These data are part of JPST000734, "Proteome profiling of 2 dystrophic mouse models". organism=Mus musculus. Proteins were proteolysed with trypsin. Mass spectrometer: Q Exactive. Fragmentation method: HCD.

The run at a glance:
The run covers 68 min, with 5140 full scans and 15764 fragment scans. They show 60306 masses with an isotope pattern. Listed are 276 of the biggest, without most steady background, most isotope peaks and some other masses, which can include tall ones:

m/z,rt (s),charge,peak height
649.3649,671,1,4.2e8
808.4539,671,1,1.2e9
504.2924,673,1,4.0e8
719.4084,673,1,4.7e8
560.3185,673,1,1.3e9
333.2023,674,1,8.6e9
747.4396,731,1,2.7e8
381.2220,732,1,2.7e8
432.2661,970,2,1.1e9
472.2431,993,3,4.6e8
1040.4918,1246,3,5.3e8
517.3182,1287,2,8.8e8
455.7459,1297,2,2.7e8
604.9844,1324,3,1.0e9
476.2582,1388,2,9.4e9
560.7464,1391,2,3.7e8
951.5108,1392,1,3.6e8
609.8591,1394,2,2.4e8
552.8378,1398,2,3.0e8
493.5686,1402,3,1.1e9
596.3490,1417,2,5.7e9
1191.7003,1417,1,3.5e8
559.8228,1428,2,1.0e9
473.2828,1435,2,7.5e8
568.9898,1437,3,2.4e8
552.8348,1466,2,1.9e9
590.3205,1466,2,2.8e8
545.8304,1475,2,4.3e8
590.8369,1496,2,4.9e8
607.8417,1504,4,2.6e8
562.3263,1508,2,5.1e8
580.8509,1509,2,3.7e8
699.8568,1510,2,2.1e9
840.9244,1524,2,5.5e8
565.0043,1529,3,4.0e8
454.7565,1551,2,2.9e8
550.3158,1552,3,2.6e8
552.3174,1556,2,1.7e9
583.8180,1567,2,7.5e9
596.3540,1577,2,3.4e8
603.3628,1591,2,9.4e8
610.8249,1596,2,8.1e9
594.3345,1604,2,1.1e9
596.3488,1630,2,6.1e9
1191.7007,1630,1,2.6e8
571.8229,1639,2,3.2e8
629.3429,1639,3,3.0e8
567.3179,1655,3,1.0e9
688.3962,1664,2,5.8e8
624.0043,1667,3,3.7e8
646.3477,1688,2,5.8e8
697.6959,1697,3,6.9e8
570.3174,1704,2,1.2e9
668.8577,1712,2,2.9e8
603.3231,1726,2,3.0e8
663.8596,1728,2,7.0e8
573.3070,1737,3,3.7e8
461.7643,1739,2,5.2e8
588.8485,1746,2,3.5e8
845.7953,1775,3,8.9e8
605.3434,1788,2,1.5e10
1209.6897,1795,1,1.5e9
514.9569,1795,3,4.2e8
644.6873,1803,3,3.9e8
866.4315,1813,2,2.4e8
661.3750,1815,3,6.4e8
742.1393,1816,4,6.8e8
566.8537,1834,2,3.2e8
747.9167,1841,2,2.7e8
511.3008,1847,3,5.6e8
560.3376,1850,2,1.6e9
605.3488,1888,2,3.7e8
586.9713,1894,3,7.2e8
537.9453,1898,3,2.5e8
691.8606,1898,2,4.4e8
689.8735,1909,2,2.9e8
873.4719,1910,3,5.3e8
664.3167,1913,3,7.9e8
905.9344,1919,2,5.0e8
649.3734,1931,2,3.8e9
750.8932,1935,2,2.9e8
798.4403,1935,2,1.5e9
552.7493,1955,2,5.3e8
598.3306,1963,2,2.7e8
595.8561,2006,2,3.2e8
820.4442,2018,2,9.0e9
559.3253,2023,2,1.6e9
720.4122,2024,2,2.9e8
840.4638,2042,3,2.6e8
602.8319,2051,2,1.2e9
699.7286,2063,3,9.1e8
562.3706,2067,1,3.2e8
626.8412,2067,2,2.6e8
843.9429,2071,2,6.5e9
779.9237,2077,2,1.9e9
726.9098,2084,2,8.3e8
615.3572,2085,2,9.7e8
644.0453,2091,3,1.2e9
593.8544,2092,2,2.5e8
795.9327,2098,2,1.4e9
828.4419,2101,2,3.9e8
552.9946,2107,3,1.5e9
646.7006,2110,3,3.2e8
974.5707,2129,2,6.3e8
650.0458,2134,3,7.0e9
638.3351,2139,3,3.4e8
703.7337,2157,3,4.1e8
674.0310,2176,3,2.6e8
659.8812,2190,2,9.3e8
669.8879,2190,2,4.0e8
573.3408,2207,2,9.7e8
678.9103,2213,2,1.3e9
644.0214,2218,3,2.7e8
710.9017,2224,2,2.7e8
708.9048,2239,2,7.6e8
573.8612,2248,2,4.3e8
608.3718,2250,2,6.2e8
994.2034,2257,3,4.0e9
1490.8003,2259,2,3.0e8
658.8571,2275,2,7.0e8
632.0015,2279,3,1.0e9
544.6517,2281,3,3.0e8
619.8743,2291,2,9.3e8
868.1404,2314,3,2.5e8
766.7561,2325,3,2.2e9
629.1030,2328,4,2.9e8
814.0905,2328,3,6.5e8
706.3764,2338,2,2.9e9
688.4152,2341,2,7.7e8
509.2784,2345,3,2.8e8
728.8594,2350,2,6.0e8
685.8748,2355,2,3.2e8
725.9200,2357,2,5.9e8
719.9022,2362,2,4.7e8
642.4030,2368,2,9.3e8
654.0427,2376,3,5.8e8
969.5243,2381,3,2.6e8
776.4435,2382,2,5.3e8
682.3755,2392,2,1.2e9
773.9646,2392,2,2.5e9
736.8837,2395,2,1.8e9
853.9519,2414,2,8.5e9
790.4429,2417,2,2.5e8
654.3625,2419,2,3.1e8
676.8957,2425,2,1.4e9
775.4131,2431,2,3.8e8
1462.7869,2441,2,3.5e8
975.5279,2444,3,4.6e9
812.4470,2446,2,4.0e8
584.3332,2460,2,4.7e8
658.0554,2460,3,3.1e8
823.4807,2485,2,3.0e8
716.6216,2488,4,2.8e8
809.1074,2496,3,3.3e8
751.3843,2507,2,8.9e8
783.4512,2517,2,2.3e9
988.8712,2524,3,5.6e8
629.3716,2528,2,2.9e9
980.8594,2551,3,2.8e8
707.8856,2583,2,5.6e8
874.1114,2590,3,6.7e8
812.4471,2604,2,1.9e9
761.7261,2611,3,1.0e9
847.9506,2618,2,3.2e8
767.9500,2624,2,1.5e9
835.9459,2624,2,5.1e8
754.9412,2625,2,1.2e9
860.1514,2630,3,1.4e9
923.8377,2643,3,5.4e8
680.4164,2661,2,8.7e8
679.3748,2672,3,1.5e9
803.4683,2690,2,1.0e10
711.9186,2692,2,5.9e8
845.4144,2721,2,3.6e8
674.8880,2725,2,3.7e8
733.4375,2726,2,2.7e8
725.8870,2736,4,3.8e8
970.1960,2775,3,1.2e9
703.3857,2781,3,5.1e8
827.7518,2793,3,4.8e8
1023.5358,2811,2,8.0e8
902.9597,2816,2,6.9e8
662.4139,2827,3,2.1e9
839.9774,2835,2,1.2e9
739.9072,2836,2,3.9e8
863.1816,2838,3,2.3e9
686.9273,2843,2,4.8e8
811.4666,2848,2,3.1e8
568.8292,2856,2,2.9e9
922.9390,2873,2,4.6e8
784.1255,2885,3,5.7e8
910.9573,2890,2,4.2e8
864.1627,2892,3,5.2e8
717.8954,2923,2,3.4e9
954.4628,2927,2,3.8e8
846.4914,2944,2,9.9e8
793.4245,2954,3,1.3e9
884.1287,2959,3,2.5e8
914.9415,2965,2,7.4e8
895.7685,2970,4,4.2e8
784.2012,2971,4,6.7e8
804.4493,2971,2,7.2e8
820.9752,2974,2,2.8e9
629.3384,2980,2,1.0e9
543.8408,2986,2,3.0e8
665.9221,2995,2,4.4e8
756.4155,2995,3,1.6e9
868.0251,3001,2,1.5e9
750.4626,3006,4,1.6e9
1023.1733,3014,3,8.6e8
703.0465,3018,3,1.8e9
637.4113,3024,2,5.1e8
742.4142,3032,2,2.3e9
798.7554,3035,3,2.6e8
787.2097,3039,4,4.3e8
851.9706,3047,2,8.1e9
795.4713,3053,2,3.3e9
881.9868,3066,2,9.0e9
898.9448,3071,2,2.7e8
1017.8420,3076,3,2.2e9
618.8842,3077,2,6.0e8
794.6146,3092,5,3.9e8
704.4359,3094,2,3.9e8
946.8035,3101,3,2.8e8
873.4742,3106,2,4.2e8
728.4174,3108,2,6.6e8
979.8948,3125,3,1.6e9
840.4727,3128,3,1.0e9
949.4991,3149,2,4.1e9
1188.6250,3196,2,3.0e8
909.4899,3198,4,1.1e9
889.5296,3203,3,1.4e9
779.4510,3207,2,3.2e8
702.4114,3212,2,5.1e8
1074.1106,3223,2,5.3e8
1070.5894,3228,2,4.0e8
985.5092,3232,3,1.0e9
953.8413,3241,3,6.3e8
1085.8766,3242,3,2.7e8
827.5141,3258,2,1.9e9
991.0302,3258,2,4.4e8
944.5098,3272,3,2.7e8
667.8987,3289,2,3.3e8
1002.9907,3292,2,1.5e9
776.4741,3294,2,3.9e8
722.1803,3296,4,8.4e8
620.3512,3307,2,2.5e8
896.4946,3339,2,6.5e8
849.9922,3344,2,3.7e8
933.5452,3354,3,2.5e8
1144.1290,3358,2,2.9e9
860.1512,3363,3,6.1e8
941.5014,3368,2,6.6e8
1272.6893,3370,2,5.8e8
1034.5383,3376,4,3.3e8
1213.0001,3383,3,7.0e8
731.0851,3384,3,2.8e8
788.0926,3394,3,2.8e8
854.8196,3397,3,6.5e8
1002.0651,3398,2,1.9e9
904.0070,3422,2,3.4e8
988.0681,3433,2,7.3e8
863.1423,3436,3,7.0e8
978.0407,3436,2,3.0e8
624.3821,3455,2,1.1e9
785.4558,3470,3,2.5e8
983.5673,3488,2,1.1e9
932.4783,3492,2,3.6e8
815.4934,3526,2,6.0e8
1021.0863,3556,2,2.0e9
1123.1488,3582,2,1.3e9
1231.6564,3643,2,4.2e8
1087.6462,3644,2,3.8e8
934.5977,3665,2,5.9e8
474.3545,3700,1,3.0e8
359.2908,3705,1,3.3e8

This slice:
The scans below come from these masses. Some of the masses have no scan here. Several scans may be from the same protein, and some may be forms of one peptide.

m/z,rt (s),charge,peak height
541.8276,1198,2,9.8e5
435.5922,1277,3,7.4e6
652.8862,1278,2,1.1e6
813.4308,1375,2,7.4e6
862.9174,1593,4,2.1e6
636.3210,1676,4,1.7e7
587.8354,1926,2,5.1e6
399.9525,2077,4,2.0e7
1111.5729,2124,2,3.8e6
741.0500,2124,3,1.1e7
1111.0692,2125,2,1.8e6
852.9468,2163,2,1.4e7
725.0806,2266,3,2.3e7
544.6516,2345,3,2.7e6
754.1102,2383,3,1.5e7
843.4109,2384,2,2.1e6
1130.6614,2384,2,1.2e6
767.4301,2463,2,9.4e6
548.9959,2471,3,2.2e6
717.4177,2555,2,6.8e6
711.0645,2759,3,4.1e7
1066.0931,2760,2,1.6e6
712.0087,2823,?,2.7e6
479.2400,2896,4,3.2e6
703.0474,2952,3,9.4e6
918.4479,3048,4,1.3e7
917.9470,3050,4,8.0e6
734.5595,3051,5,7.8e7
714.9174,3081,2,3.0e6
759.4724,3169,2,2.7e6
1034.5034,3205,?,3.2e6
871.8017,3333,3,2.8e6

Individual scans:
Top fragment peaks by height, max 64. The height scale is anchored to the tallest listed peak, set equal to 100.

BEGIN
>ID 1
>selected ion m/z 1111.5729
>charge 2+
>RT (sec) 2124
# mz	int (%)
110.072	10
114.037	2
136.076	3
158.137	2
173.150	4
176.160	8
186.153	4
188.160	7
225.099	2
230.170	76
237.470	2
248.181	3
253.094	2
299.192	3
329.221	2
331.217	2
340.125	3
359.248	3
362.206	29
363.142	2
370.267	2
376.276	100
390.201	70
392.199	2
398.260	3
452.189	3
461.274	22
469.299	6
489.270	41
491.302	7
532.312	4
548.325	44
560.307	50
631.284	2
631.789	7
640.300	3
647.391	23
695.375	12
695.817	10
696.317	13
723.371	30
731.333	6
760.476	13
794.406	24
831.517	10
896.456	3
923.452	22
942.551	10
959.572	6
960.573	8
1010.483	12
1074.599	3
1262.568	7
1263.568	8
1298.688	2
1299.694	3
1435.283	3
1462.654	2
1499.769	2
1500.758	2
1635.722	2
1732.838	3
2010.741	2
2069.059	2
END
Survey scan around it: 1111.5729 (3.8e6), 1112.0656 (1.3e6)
Best hit: [TMT6plex]-C[Carbamidomethyl]VAYAESHDQALVGDK[TMT6plex] picked at isotope +1 - almost certain
Source protein: 1,4-alpha-glucan-branching enzyme (Gbe1, Q9D6Y9)
Peak labels:
376.276: y1+
230.170: cleaved tag
390.201: b1+
560.307: b3+
548.325: y3+
489.270: b2+
723.371: b4+
362.206: a1+
794.406: b5+
647.391: y4+
923.452: b6+
461.274: a2+
696.317: b10++ iso1
760.476: y5+
695.375: a4+
1010.483: b7+
831.517: y6+
110.072: imm. H
695.817: b10++
942.551: y7-NH3+
960.573: y7+ iso1
1263.568: b9+ iso1
1262.568: b9+
631.789: b9++
491.302: y2+
731.333: b11++
959.572: y7+
532.312: a3+
1299.694: y10+ iso1
1074.599: y8+
340.125: internal SHD
452.189: internal HDQA
359.248: y1-NH3+
136.076: imm. Y
1298.688: y10+
253.094: internal HD
225.099: internal SH

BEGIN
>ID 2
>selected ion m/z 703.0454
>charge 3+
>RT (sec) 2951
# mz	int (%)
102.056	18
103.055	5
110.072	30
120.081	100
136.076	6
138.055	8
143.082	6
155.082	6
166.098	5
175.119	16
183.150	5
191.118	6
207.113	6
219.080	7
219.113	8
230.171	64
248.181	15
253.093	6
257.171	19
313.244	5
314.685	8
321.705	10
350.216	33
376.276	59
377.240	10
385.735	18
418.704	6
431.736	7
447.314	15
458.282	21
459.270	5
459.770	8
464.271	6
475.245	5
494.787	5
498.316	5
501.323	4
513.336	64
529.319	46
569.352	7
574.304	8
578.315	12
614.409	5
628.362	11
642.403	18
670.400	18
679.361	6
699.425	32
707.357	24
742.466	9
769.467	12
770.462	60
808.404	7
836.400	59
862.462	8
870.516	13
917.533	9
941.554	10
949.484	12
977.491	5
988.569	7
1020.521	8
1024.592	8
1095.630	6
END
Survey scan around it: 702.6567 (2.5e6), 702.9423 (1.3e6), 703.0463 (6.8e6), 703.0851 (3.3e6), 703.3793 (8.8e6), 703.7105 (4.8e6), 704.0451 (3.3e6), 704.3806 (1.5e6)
Best hit: [TMT6plex]-K[Succinyl]AIGAFAAADSFDHK[TMT6plex] - highly likely
Source protein: Parvalbumin alpha (Pvalb, P32848)
Peak labels:
120.081: imm. F
230.171: cleaved tag
513.336: y2+
770.462: b5+
376.276: y1+
529.319: b2+
350.216: b4++
699.425: b4+
110.072: imm. H
458.282: b1+
257.171: y2++
385.735: b5++
642.403: b3+
628.362: y3+
321.705: b3++
742.466: a5+
917.533: b6+
862.462: y5+
219.113: internal AF
314.685: y3++
431.736: y5++
988.569: b7+
143.082: internal AA
191.118: internal AF-CO
253.093: internal DH
459.270: b6++
977.491: y6+
494.787: b7++
614.409: a3+
501.323: a2+

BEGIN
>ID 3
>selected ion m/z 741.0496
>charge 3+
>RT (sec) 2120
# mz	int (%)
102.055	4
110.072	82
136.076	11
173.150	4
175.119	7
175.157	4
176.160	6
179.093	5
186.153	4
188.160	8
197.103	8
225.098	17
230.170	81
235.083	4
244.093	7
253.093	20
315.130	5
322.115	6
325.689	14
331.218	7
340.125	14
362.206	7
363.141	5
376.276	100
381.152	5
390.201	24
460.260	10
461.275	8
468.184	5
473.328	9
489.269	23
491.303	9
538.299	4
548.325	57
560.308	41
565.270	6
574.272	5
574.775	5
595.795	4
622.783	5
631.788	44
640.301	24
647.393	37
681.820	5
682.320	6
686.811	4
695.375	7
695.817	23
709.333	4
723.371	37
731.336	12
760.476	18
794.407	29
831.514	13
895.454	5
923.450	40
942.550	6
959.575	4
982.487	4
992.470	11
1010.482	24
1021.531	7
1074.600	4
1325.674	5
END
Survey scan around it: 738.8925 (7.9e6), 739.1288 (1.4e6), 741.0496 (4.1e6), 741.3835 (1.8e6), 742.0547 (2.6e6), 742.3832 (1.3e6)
Best hit: [TMT6plex]-C[Carbamidomethyl]VAYAESHDQALVGDK[TMT6plex] - almost certain
Source protein: 1,4-alpha-glucan-branching enzyme (Gbe1, Q9D6Y9)
Peak labels:
376.276: y1+
110.072: imm. H
230.170: cleaved tag
548.325: y3+
631.788: b9++
560.308: b3+
923.450: b6+
647.393: y4+
723.371: b4+
794.407: b5+
390.201: b1+
1010.482: b7+
489.269: b2+
695.817: b10++
253.093: internal HD
760.476: y5+
225.098: internal SH
340.125: internal SHD
831.514: y6+
731.336: b11++
992.470: b7-H2O+
136.076: imm. Y
491.303: y2+
197.103: internal SH-CO
461.275: a2+
362.206: a1+
244.093: internal DQ
695.375: a4+
565.270: b8-H2O++
322.115: internal SHD-H2O
942.550: y7-NH3+
381.152: internal HDQ
622.783: b9-H2O++
315.130: internal DQA
895.454: a6+
468.184: internal SHDQ
574.775: b8++ iso1
574.272: b8++
1074.600: y8+
686.811: b10-H2O++
982.487: a7+
102.055: imm. E
959.575: y7+

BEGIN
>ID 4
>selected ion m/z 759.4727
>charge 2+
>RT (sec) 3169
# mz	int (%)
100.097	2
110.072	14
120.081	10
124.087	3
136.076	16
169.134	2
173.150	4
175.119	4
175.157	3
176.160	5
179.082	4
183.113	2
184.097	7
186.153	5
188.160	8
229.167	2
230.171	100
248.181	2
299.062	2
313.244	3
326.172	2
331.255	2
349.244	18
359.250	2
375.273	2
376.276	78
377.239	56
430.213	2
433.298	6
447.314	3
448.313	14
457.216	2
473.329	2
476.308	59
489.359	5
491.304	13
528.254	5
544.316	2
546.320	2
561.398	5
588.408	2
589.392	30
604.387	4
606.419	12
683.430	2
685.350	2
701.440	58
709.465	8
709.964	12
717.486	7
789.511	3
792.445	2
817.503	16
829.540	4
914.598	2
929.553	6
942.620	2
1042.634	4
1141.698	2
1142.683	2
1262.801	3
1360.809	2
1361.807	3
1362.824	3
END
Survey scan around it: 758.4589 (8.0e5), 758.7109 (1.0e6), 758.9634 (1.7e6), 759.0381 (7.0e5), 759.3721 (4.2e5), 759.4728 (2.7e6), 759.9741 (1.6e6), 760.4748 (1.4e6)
Best hit: [TMT6plex]-FVIK[Succinyl]PIDK[TMT6plex] - highly likely
Source protein: Moesin (Msn, P26041) (or a close relative)
Peak labels:
230.171: cleaved tag
376.276: y1+
476.308: b2+
701.440: y4+
377.239: b1+
589.392: b3+
349.244: a1+
817.503: b4+
448.313: a2+
491.304: y2+
120.081: imm. F
929.553: y5+
561.398: a3+
1042.634: y6+
604.387: y3+
789.511: a4+
326.172: internal K[Succinyl]P
359.250: y1-NH3+
1141.698: y7+
683.430: y4-H2O+

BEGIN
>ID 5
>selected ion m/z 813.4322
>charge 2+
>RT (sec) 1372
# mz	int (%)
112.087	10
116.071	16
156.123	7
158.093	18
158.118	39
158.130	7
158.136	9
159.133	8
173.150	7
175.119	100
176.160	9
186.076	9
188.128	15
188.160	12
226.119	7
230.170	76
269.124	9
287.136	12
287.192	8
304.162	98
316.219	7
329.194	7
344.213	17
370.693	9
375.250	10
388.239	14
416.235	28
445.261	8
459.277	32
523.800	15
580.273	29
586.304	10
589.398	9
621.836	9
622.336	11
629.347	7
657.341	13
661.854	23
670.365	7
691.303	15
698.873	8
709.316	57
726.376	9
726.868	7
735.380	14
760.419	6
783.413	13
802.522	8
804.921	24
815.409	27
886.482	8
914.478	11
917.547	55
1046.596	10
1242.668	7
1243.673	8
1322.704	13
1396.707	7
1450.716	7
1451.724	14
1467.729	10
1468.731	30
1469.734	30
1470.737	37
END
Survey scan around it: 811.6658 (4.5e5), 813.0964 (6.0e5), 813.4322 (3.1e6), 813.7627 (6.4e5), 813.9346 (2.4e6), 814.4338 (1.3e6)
Best hit: [TMT6plex]-NTK[TMT6plex]DEFEER - almost certain
Source protein: Eukaryotic translation initiation factor 5B (Eif5b, Q05D44)
Peak labels:
175.119: y1+
304.162: y2+
230.170: cleaved tag
709.316: y5+
917.547: b4+
459.277: b4++
580.273: y4+
804.921: parent-NH3++
661.854: b7++
158.093: y1-NH3+
344.213: b1+
523.800: b5++
691.303: y5-H2O+
1322.704: b7+
287.136: y2-NH3+
1046.596: b5+
112.087: imm. R-NH3
726.376: b8++
445.261: b2+
802.522: b3+
316.219: a1+

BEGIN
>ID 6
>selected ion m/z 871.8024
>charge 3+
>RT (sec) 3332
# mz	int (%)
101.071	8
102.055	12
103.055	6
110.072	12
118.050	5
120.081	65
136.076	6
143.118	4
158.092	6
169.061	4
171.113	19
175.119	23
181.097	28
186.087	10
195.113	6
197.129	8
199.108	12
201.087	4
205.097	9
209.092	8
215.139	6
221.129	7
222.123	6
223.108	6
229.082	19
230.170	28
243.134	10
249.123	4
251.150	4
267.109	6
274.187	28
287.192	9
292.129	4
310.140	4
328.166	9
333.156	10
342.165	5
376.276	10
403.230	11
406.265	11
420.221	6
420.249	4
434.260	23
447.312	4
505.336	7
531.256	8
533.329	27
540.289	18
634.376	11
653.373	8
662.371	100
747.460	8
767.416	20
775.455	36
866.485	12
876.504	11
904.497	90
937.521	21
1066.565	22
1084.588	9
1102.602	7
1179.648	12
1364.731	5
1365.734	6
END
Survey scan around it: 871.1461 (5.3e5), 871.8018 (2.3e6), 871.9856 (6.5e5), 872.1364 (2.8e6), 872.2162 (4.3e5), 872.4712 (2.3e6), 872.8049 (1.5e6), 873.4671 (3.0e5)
Best hit: [TMT6plex]-GFVEIEPTFGQLEAVNLHEVR - almost certain
Source protein: Platelet-derived growth factor receptor alpha (Pdgfra, P26618)
Peak labels:
662.371: b4+
904.497: b6+
120.081: imm. F
775.455: b5+
274.187: y2+
230.170: cleaved tag
181.097: internal PT-H2O
533.329: b3+
434.260: b2+
175.119: y1+
1066.565: y9+
937.521: y8+
767.416: y6+
171.113: internal AV
540.289: y4+
866.485: y7+
102.055: imm. E
110.072: imm. H
1179.648: y10+
199.108: internal PT
403.230: y3+
406.265: a2+
634.376: a4+
876.504: a6+
333.156: internal FGQ
243.134: internal EI
186.087: internal GQ
287.192: b1+
1084.588: b8-H2O+
205.097: internal FG
747.460: a5+
653.373: y5+
531.256: internal PTFGQ
101.071: imm. Q
1102.602: b8+
505.336: a3+
221.129: internal TF-CO
215.139: internal EI-CO
267.109: internal HE
1365.734: y12+ iso1
158.092: y1-NH3+
1364.731: y12+
201.087: internal EA
249.123: internal TF
143.118: internal AV-CO
251.150: internal LH

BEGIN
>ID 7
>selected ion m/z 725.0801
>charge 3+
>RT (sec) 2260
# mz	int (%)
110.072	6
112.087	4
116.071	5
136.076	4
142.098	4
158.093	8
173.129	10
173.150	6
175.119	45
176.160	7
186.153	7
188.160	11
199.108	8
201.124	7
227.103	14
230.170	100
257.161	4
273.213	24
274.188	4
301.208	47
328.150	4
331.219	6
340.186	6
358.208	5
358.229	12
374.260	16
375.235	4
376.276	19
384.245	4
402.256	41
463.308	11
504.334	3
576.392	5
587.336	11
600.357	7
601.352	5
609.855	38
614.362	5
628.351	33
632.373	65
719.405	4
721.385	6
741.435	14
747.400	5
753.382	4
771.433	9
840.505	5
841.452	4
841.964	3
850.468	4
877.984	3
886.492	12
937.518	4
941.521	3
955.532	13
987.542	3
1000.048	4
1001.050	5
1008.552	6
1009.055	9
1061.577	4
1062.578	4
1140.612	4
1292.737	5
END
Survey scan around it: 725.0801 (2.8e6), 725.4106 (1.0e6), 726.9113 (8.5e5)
Best hit: [TMT6plex]-ATPEIVDNK[TMT6plex]DGTVTVR - almost certain
Source protein: Filamin-B (Flnb, Q80X90)
Peak labels:
230.170: cleaved tag
632.373: y6+
301.208: b1+
175.119: y1+
402.256: b2+
609.855: y9++
628.351: b4+
273.213: a1+
374.260: a2+
741.435: b5+
227.103: internal PE
955.532: b7+
886.492: y14++
587.336: internal DNK[TMT6plex]
173.129: internal TV-CO
771.433: b10++
199.108: internal TP
158.093: y1-NH3+
600.357: a4+
201.124: internal TV
340.186: internal PEI
747.400: y7+
840.505: b6+
358.208: y3-NH3+
614.362: y6-H2O+
257.161: y2-NH3+
937.518: b7-H2O+
375.235: y3+
384.245: b2-H2O+
328.150: internal TPE
719.405: parent-NH3+++
850.468: b12++
274.188: y2+
112.087: imm. R-NH3
877.984: y14-NH3++
941.521: b14-H2O++

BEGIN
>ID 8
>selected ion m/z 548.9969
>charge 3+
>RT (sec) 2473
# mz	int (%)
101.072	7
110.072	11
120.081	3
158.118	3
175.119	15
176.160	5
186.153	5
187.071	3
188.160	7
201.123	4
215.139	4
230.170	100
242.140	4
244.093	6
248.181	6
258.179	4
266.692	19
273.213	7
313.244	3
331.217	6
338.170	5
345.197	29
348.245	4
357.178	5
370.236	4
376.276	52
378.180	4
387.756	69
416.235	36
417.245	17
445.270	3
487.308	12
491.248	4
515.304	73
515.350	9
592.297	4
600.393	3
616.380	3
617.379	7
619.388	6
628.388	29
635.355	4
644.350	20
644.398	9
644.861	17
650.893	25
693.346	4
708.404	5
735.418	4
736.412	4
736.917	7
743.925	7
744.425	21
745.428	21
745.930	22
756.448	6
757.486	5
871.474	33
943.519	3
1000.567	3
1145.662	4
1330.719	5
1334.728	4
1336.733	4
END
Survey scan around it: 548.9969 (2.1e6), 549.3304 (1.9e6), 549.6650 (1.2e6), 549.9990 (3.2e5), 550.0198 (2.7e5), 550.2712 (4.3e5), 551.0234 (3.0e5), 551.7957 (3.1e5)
Best hit: [TMT6plex]-DAVIQDLERK[TMT6plex] - almost certain
Source protein: Palladin (Palld, Q9ET54)
Peak labels:
230.170: cleaved tag
515.304: b3+
387.756: y4++
376.276: y1+
416.235: b2+
871.474: b6+
345.197: b1+
628.388: b4+
650.893: y9++
266.692: y2++
487.308: a3+
644.398: y3-NH3+
515.350: y2-NH3+
101.072: imm. Q
244.093: internal QD
331.217: y3++
756.448: b5+
357.178: internal IQD
635.355: b9++
258.179: y2-NH3++
1000.567: y6-NH3+
445.270: y5++
600.393: a4+

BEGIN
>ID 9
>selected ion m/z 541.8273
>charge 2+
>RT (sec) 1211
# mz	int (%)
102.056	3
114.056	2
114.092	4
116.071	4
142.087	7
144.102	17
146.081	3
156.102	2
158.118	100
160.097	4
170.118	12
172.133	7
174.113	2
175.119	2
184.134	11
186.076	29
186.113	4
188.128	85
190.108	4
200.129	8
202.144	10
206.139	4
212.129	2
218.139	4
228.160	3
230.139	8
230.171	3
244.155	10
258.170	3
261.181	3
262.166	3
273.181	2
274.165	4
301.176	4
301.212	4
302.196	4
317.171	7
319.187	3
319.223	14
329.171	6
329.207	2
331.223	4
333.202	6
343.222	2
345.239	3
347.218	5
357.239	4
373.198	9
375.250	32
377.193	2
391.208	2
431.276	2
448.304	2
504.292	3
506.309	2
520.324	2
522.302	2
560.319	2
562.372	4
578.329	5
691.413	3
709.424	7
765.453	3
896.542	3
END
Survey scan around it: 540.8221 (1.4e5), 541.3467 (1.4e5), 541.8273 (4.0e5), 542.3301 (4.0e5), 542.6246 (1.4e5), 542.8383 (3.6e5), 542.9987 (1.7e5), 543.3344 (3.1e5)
Best hit: no peptide assigned

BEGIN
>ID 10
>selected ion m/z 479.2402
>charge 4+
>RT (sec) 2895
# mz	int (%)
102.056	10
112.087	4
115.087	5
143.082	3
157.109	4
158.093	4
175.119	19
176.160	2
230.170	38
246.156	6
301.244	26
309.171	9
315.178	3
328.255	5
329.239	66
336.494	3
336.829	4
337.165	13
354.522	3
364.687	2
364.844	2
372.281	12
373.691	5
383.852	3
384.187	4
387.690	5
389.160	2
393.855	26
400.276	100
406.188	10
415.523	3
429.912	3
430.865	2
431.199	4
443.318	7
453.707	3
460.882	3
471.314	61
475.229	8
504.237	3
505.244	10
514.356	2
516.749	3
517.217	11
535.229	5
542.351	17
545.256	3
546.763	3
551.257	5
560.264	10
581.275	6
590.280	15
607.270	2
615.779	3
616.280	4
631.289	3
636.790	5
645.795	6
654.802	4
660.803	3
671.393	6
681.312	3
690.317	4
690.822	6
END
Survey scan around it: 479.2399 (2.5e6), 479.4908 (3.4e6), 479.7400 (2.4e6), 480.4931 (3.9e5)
Best hit: [TMT6plex]-VAAAESM[Oxidation]PLLLEC[Carbamidomethyl]AR + a calcium ion in place of two protons (+37.947 Da) (site open) - highly likely
Source protein: Importin-5 (Ipo5, Q8BKC5)
Peak labels:
400.276: b2+
329.239: b1+
471.314: b3+
230.170: cleaved tag
301.244: a1+
175.119: y1+
542.351: b4+
372.281: a2+
406.188: y3+
102.056: imm. E
505.244: y8++
443.318: a3+
671.393: b5+
246.156: y2+
115.087: internal AA-CO
112.087: imm. R-NH3
157.109: y1-H2O+
158.093: y1-NH3+
143.082: internal AA
389.160: y3-NH3+
514.356: a4+

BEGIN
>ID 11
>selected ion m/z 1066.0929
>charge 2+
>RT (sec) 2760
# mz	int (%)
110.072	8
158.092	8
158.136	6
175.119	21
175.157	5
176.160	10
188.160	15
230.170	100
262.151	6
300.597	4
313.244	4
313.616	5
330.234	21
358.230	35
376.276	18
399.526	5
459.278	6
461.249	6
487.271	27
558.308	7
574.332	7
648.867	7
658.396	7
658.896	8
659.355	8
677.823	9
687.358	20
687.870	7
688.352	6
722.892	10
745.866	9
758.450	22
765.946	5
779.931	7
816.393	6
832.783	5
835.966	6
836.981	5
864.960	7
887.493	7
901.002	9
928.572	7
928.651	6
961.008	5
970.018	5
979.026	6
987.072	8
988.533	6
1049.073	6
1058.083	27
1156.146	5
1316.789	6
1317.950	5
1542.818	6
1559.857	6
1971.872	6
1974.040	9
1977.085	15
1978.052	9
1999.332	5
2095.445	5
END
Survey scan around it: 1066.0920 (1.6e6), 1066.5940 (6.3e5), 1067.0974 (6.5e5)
Best hit: [TMT6plex]-QEAEEAK[TMT6plex]EALLQASR - almost certain
Source protein: Moesin (Msn, P26041)
Peak labels:
230.170: cleaved tag
358.230: b1+
487.271: b2+
758.450: y7+
175.119: y1+
330.234: a1+
687.358: b4+
722.892: b9++
158.092: y1-NH3+
658.896: y10++ iso1
659.355: a4+
574.332: y5+
558.308: b3+
887.493: y8+
658.396: y10++
979.026: b14++
816.393: b5+
459.278: a2+
262.151: y2+
835.966: b11++
461.249: y4+
970.018: b14-H2O++

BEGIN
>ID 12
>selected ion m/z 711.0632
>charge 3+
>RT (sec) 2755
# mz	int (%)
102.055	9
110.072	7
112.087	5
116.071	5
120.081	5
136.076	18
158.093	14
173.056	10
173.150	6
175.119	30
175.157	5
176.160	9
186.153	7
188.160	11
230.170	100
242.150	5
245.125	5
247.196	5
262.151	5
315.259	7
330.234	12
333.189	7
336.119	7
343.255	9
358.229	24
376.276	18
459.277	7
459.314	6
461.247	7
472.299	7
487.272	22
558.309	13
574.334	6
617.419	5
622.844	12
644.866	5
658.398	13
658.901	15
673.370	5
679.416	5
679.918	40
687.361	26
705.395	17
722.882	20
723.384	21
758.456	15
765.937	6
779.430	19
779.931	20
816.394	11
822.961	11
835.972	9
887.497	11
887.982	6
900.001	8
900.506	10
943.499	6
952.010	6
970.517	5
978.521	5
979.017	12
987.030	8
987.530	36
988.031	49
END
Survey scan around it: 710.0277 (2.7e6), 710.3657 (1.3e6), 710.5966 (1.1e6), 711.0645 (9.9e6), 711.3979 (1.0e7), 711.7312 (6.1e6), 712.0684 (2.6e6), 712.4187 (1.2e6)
The same neutral mass as scan 11, at another charge and at about the same time. The peaks in common include that scan's b11++, y1+, y2+, y4+, y5+, y7+, y8+ and y10++.
Best hit: [TMT6plex]-QEAEEAK[TMT6plex]EALLQASR - almost certain
Source protein: Moesin (Msn, P26041)
Peak labels:
230.170: cleaved tag
175.119: y1+
358.229: b1+
487.272: b2+
723.384: b9++ iso1
779.931: b10++ iso1
722.882: b9++
779.430: b10++
705.395: parent-NH3+++
758.456: y7+
658.901: y10++ iso1
158.093: y1-NH3+
558.309: b3+
658.398: y10++
330.234: a1+
622.844: b7++
816.394: b5+
822.961: y13++
887.497: y8+
900.506: b12++ iso1
835.972: b11++
102.055: imm. E
900.001: b12++
459.277: a2+
333.189: y3+
461.247: y4+
574.334: y5+
970.517: b14-NH3++
262.151: y2+
242.150: internal LQ
245.125: y2-NH3+
112.087: imm. R-NH3

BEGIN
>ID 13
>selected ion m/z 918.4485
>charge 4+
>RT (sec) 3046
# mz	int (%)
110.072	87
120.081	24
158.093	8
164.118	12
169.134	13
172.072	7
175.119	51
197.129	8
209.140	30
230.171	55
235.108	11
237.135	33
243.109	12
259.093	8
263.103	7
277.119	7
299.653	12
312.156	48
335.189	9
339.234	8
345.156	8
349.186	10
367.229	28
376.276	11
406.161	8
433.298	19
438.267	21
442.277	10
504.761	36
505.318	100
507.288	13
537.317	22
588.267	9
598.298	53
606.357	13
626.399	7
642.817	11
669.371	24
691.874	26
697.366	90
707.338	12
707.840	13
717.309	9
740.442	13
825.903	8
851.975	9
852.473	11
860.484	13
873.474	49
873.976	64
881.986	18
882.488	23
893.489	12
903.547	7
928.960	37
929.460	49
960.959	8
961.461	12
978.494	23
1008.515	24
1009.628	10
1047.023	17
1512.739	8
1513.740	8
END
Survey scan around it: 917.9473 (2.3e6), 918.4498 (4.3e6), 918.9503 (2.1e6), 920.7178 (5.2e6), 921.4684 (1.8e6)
Best hit: [TMT6plex]-HAC[Carbamidomethyl]VPVDFEEVHVSSNADEEDIRNAIM[Oxidation]AIR picked at isotope +2 - highly likely
Source protein: Isocitrate dehydrogenase [NAD] subunit gamma 1, mitochondrial (Idh3g, P70404)
Peak labels:
505.318: y9-CH4SO++
697.366: b4+
110.072: imm. H
230.171: cleaved tag
598.298: b3+
175.119: y1+
929.460: y17-CH4SO++ iso1
312.156: internal PVD
928.960: y17-CH4SO++
504.761: b7++
367.229: b1+
669.371: a4+
1008.515: b7+
120.081: imm. F
537.317: y9++
438.267: b2+
740.442: y7-CH4SO+
707.840: b10++ iso1
961.461: y17++ iso1
893.489: b6+
707.338: b10++
299.653: b3++
642.817: b9++
349.186: b4++
442.277: y4-CH4SO+
1009.628: y9-CH4SO+
717.309: internal PVDFEE
588.267: internal PVDFE
339.234: a1+
960.959: y17++
1513.740: b11+ iso1
158.093: y1-NH3+
406.161: internal FEE
1512.739: b11+
626.399: y6-CH4SO+

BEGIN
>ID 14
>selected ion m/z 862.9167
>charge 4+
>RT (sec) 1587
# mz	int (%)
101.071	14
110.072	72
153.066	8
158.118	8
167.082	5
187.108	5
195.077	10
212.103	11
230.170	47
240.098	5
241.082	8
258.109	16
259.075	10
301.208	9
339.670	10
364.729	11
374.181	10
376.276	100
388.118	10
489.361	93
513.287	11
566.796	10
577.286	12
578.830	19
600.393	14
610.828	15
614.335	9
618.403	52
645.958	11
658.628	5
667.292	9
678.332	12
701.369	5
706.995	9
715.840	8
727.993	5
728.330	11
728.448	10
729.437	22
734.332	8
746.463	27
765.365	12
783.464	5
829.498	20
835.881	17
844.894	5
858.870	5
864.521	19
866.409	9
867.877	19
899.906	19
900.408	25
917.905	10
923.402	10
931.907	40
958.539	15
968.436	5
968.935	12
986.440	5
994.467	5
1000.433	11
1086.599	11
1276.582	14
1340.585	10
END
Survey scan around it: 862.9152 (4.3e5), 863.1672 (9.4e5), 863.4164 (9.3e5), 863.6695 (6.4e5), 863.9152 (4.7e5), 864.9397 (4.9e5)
Best hit: [TMT6plex]-AM[Oxidation]ETSTQSSGDHQEQHISVQEM[Oxidation]QELK[TMT6plex] - almost certain
Source protein: Nucleoprotein TPR (Tpr, F6ZDS4)
Peak labels:
376.276: y1+
489.361: y2+
110.072: imm. H
618.403: y3+
230.170: cleaved tag
931.907: b15++
746.463: y4+
729.437: y4-NH3+
829.498: y5-CH4SO+
867.877: b14++
258.109: internal QE
958.539: y6-CH4SO+
1276.582: b11-CH4SO+
101.071: imm. Q
600.393: y3-H2O+
577.286: b3+
678.332: b4+
765.365: b5+
364.729: y4-H2O++
1086.599: y7-CH4SO+
1000.433: b16++
513.287: b3-CH4SO+
566.796: y7-H2O++
728.448: y4-H2O+
1340.585: b11+
667.292: b16+++
301.208: b1+
614.335: b4-CH4SO+
866.409: b6+
240.098: internal QE-H2O
187.108: internal SV
701.369: b5-CH4SO+
994.467: b7+
858.870: b14-H2O++

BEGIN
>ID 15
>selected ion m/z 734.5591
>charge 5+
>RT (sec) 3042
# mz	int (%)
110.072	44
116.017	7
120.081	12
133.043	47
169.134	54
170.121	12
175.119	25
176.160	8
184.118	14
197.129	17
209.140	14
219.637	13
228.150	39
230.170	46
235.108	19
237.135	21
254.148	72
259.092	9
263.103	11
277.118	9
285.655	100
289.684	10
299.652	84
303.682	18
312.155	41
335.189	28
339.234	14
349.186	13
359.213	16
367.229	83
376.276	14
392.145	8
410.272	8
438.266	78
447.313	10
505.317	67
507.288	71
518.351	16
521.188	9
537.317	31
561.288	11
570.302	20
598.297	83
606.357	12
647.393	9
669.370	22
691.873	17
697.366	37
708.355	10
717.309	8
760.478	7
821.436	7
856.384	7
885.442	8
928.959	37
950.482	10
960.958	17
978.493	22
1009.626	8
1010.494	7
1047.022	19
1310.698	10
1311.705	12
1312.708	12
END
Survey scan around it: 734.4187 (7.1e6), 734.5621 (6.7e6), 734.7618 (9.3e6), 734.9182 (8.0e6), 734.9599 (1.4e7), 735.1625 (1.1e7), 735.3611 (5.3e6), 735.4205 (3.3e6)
Best hit: [TMT6plex]-HAC[Carbamidomethyl]VPVDFEEVHVSSNADEEDIRNAIM[Oxidation]AIR - highly likely
Source protein: Isocitrate dehydrogenase [NAD] subunit gamma 1, mitochondrial (Idh3g, P70404)
Peak labels:
299.652: b3++
367.229: b1+
598.297: b3+
438.266: b2+
505.317: y9-CH4SO++
133.043: imm. C(cam)
230.170: cleaved tag
110.072: imm. H
312.155: internal PVD
697.366: b4+
928.959: y17-CH4SO++
537.317: y9++
175.119: y1+
669.370: a4+
978.493: y18-CH4SO++
570.302: a3+
960.958: y17++
184.118: b1++
339.234: a1+
219.637: b2++
349.186: b4++
120.081: imm. F
521.188: internal DFEE
717.309: internal PVDFEE
392.145: internal DFE
1009.626: y9-CH4SO+
410.272: a2+
1010.494: y18++

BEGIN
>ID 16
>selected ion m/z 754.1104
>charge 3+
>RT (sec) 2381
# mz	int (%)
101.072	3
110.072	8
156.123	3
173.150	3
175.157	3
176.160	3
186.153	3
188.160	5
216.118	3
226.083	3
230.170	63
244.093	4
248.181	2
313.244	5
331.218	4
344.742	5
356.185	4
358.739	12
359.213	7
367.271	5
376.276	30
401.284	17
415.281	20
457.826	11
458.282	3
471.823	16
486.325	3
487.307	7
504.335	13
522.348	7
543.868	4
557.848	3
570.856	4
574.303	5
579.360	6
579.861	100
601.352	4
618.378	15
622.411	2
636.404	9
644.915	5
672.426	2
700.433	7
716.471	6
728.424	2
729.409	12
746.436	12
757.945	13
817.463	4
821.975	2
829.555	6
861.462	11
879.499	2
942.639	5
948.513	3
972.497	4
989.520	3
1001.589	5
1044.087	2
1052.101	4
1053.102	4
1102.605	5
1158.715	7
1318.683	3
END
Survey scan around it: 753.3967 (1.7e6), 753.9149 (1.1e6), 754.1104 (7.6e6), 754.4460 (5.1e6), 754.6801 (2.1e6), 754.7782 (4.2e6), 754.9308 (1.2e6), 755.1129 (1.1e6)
Best hit: [TMT6plex]-EK[TMT6plex]LITDLQDQNQK[TMT6plex] - almost certain
Source protein: Kinesin-1 heavy chain (Kif5b, Q61768)
Peak labels:
579.861: b6++
230.170: cleaved tag
376.276: y1+
415.281: b3++
471.823: b4++
618.378: y3+
757.945: b9++
504.335: y2+
729.409: y4-NH3+
746.436: y4+
358.739: b2++
861.462: y5+
636.404: b7++
700.433: b8++
487.307: y2-NH3+
1158.715: b6+
359.213: b1+
522.348: b5++
716.471: b2+
829.555: b3+
942.639: b4+
1102.605: y7+
570.856: b6-H2O++
331.218: a1+
601.352: y3-NH3+
244.093: internal QD
972.497: y6-NH3+
989.520: y6+
1318.683: y9+
101.072: imm. Q
486.325: y2-H2O+
821.975: b10++
728.424: y4-H2O+

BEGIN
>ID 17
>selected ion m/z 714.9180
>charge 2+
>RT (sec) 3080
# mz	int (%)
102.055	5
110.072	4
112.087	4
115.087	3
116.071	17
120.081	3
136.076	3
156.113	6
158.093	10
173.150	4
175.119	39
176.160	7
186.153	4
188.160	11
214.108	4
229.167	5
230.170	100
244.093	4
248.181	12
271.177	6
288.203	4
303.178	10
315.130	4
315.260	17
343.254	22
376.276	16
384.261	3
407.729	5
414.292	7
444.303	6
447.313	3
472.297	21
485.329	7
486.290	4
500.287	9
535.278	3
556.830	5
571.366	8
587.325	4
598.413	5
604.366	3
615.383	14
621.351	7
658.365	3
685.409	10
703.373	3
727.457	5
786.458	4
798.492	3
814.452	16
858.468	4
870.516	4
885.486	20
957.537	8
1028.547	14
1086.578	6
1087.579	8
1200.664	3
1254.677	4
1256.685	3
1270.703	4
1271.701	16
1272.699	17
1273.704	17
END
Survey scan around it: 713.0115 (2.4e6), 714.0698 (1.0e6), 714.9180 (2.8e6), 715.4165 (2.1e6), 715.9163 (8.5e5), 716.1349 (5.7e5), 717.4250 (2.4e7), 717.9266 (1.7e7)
Best hit: [TMT6plex]-LEVNEAE[Methyl]LLR - highly likely
Source protein: Caveolae-associated protein 1 (Cavin1, O54724)
Peak labels:
230.170: cleaved tag
175.119: y1+
343.254: b1+
472.297: b2+
885.486: b6+
315.260: a1+
814.452: b5+
615.383: y5+
1028.547: b7+
158.093: y1-NH3+
685.409: b4+
957.537: y8+
571.366: b3+
444.303: a2+
1086.578: y9+
271.177: y2-NH3+
102.055: imm. E
112.087: imm. R-NH3
858.468: y7+
288.203: y2+
786.458: a5+
315.130: internal NEA
384.261: y3-NH3+
535.278: y9-NH3++

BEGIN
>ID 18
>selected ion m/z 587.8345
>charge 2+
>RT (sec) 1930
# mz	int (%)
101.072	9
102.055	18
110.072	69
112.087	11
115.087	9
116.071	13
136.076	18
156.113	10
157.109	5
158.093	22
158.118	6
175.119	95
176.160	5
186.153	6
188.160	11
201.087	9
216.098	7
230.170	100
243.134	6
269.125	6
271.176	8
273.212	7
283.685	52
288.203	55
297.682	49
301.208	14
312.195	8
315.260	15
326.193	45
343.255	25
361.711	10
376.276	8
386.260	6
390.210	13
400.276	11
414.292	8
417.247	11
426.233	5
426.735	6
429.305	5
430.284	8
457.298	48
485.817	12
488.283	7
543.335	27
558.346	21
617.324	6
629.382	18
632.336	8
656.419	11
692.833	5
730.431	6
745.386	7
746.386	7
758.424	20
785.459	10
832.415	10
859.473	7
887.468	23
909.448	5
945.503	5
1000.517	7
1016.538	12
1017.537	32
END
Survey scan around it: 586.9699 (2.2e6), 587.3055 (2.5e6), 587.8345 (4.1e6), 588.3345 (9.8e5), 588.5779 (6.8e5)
Best hit: [TMT6plex]-LSQAEELR - almost certain
Source protein: Kelch-like 33 (Klhl33, A0A2I3BRZ3)
Peak labels:
230.170: cleaved tag
175.119: y1+
288.203: y2+
343.255: b1+
887.468: b6+
158.093: y1-NH3+
558.346: b3+
758.424: b5+
102.055: imm. E
629.382: b4+
315.260: a1+
112.087: imm. R-NH3
417.247: y3+
832.415: y7+
101.072: imm. Q
271.176: y2-NH3+
430.284: b2+
859.473: a6+
745.386: y6+
617.324: y5+
730.431: a5+
157.109: y1-H2O+

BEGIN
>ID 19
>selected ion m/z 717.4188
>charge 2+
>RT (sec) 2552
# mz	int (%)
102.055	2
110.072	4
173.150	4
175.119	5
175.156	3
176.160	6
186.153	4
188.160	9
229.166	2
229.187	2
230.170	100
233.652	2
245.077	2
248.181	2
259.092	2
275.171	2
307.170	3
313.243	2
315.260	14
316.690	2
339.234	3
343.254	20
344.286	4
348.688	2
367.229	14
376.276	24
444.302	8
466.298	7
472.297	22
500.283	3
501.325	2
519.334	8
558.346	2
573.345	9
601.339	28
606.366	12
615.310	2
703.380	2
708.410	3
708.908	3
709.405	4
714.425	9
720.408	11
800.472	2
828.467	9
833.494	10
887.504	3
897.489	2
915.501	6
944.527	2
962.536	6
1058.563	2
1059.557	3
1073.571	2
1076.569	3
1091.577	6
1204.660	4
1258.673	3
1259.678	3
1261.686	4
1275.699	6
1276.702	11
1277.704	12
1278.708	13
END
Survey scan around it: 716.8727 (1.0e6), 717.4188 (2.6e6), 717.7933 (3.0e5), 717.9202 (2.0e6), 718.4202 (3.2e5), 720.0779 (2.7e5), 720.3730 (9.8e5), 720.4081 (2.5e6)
Best hit: [TMT6plex]-LEELNSE[Methyl]K[TMT6plex] - highly likely
Source protein: Glycogen debranching enzyme (Agl, F8VPN4)
Peak labels:
230.170: cleaved tag
601.339: b3+
376.276: y1+
472.297: b2+
343.254: b1+
315.260: a1+
606.366: y3+
720.408: y4+
833.494: y5+
828.467: b5+
714.425: b4+
573.345: a3+
444.302: a2+
519.334: y2+
915.501: b6+
962.536: y6+
1091.577: y7+
709.405: parent-NH3++ iso1
708.908: parent-NH3++
708.410: parent-H2O++
1059.557: b7+ iso1
887.504: a6+
897.489: b6-H2O+
1058.563: b7+
703.380: y4-NH3+
800.472: a5+
1073.571: y7-H2O+
102.055: imm. E
501.325: y2-H2O+
259.092: internal EE
944.527: y6-H2O+

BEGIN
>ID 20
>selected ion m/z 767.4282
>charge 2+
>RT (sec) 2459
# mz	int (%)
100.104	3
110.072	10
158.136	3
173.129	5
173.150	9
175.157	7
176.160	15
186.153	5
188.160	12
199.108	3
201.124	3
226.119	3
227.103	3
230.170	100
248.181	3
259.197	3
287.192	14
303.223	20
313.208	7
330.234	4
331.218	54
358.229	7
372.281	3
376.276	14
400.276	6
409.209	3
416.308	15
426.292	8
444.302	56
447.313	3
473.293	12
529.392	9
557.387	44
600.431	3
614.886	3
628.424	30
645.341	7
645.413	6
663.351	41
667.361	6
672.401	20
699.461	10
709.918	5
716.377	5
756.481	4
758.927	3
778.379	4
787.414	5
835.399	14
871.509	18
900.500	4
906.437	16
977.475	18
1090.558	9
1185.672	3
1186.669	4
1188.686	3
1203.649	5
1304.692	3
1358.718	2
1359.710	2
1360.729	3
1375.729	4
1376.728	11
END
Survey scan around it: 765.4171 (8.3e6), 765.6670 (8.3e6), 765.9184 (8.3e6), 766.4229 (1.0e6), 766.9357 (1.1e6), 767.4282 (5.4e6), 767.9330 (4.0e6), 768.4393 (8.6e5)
Best hit: [TMT6plex]-TLLAAGDK[TMT6plex]DGD - almost certain
Source protein: Parvalbumin alpha (Pvalb, P32848)
Peak labels:
230.170: cleaved tag
444.302: b2+
331.218: b1+
557.387: b3+
663.351: y4+
628.424: b4+
672.401: b9++
303.223: a1+
977.475: y8+
871.509: b7+
906.437: y7+
416.308: a2+
835.399: y6+
473.293: internal DK[TMT6plex]
699.461: b5+
529.392: a3+
1090.558: y9+
426.292: b2-H2O+
645.341: y4-H2O+
1203.649: y10+
778.379: y5+
756.481: b6+
614.886: b8++
600.431: a4+

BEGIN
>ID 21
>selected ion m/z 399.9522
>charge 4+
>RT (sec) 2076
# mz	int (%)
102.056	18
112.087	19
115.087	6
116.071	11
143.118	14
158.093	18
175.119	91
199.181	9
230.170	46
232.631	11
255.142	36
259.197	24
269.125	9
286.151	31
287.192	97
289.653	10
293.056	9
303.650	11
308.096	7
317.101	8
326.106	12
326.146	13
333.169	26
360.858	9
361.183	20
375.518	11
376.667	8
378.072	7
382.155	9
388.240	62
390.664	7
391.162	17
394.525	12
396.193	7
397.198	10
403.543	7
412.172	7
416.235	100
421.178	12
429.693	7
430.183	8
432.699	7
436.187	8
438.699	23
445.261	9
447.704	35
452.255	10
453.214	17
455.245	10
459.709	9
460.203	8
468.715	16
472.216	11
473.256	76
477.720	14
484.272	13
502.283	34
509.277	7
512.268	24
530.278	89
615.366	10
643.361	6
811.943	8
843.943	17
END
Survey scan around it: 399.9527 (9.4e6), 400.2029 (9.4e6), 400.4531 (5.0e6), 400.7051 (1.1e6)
Best hit: [TMT6plex]-GEGGILINSQGER and a calcium ion in place of two protons (+37.947 Da), position not fixed by the fragments - highly likely
Source protein: Succinate dehydrogenase [ubiquinone] flavoprotein subunit, mitochondrial (Sdha, Q8K2B3)
Peak labels:
416.235: b2+
287.192: b1+
175.119: y1+
530.278: b4+
473.256: b3+
388.240: a2+
230.170: cleaved tag
502.283: a4+
512.268: b4-H2O+
259.197: a1+
112.087: imm. R-NH3
102.056: imm. E
158.093: y1-NH3+
468.715: y8-H2O++
477.720: y8++
421.178: y7++
615.366: a5+
455.245: b3-H2O+
445.261: a3+
412.172: y7-H2O++
643.361: b5+

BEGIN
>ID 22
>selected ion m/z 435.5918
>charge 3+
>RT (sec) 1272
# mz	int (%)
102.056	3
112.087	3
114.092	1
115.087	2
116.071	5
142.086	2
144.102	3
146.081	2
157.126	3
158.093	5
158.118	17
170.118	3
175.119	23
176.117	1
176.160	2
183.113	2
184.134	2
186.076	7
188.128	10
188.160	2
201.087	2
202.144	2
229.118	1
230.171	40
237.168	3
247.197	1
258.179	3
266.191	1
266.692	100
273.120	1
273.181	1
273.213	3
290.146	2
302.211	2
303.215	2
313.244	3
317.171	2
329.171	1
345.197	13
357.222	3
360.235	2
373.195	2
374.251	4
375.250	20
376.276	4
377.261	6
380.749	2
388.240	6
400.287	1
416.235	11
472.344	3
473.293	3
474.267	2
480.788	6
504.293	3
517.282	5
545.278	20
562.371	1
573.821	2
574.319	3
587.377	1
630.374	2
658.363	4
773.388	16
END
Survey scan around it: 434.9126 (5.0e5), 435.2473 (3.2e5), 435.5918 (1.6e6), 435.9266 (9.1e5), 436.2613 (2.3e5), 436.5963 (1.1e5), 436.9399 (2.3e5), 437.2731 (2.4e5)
Best hit: [TMT6plex]-DAELDK[TMT6plex]R - almost certain
Source protein: Coiled-coil domain-containing protein 9 (Ccdc9, Q8VC31)
Peak labels:
266.692: y2++
230.171: cleaved tag
175.119: y1+
545.278: b3+
773.388: b5+
345.197: b1+
416.235: b2+
480.788: y6++
388.240: a2+
158.093: y1-NH3+
517.282: a3+
658.363: b4+
102.056: imm. E
258.179: y2-NH3++
112.087: imm. R-NH3
473.293: internal DK[TMT6plex]
380.749: y4++
630.374: y3-NH3+
201.087: internal AE
229.118: internal LD

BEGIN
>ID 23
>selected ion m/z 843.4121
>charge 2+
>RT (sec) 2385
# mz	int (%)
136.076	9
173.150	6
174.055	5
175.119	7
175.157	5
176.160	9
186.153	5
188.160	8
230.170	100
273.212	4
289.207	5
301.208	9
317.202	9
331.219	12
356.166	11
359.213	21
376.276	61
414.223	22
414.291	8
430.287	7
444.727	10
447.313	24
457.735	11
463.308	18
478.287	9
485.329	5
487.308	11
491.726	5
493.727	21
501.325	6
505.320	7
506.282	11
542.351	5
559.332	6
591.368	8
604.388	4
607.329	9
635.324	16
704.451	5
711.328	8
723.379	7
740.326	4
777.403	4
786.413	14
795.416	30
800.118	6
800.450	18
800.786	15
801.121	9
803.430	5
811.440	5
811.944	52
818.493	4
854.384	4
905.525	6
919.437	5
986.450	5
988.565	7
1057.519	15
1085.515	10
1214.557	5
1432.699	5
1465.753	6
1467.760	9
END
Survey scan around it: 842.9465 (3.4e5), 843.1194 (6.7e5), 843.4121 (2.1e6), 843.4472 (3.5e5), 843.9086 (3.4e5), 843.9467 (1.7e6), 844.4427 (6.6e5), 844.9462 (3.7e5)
Best hit: no peptide assigned

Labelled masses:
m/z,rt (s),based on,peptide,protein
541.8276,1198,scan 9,no label,-
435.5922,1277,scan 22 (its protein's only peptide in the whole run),[TMT6plex]-DAELDK[TMT6plex]R,Ccdc9 (rests on one peptide)
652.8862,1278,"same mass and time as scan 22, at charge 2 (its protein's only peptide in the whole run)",[TMT6plex]-DAELDK[TMT6plex]R,Ccdc9 (rests on one peptide)
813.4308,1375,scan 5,[TMT6plex]-NTK[TMT6plex]DEFEER,Eif5b
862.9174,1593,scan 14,[TMT6plex]-AM[Oxidation]ETSTQSSGDHQEQHISVQEM[Oxidation]QELK[TMT6plex],Tpr
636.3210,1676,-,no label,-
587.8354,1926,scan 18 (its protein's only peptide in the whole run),[TMT6plex]-LSQAEELR,Klhl33 (rests on one peptide)
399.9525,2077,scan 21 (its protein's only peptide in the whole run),[TMT6plex]-GEGGILINSQGER + a calcium ion in place of two protons (+37.947 Da) (site open),Sdha (rests on one peptide)
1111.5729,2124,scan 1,[TMT6plex]-C[Carbamidomethyl]VAYAESHDQALVGDK[TMT6plex] picked at isotope +1,Gbe1
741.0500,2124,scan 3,[TMT6plex]-C[Carbamidomethyl]VAYAESHDQALVGDK[TMT6plex],Gbe1
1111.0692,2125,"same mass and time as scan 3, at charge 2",[TMT6plex]-C[Carbamidomethyl]VAYAESHDQALVGDK[TMT6plex],Gbe1
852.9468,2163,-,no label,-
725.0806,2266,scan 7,[TMT6plex]-ATPEIVDNK[TMT6plex]DGTVTVR,Flnb
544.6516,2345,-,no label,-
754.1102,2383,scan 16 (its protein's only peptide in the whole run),[TMT6plex]-EK[TMT6plex]LITDLQDQNQK[TMT6plex],Kif5b (rests on one peptide)
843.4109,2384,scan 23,no label,-
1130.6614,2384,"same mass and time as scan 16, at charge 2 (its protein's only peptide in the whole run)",[TMT6plex]-EK[TMT6plex]LITDLQDQNQK[TMT6plex],Kif5b (rests on one peptide)
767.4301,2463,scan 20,[TMT6plex]-TLLAAGDK[TMT6plex]DGD,Pvalb
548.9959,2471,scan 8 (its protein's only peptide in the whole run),[TMT6plex]-DAVIQDLERK[TMT6plex],Palld (rests on one peptide)
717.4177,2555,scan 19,[TMT6plex]-LEELNSE[Methyl]K[TMT6plex],Agl
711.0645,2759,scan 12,[TMT6plex]-QEAEEAK[TMT6plex]EALLQASR,Msn
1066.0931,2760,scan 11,[TMT6plex]-QEAEEAK[TMT6plex]EALLQASR,Msn
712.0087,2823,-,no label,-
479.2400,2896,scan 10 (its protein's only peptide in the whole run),[TMT6plex]-VAAAESM[Oxidation]PLLLEC[Carbamidomethyl]AR with a calcium ion in place of two protons (+37.947 Da) (unlocalised),Ipo5 (rests on one peptide)
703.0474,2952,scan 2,[TMT6plex]-K[Succinyl]AIGAFAAADSFDHK[TMT6plex],Pvalb
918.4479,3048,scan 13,[TMT6plex]-HAC[Carbamidomethyl]VPVDFEEVHVSSNADEEDIRNAIM[Oxidation]AIR picked at isotope +2,Idh3g
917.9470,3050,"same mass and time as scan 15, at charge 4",[TMT6plex]-HAC[Carbamidomethyl]VPVDFEEVHVSSNADEEDIRNAIM[Oxidation]AIR,Idh3g
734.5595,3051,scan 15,[TMT6plex]-HAC[Carbamidomethyl]VPVDFEEVHVSSNADEEDIRNAIM[Oxidation]AIR,Idh3g
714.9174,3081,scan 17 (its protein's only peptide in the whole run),[TMT6plex]-LEVNEAE[Methyl]LLR,Cavin1 (rests on one peptide)
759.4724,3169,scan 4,[TMT6plex]-FVIK[Succinyl]PIDK[TMT6plex],Msn (or a close relative)
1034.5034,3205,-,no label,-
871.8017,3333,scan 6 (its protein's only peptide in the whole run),[TMT6plex]-GFVEIEPTFGQLEAVNLHEVR,Pdgfra (rests on one peptide)

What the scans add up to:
- Scans 2 and 20: 2 peptides of Parvalbumin alpha (Pvalb, P32848). These scans cover residues 14-28 and 85-95 of its 110 residues.
- Scans 4, 11 and 12: 2 peptides of Moesin (Msn, P26041). These scans cover residues 255-262 and 394-408 of its 577 residues. 1 of the peptides could also come from a close relative.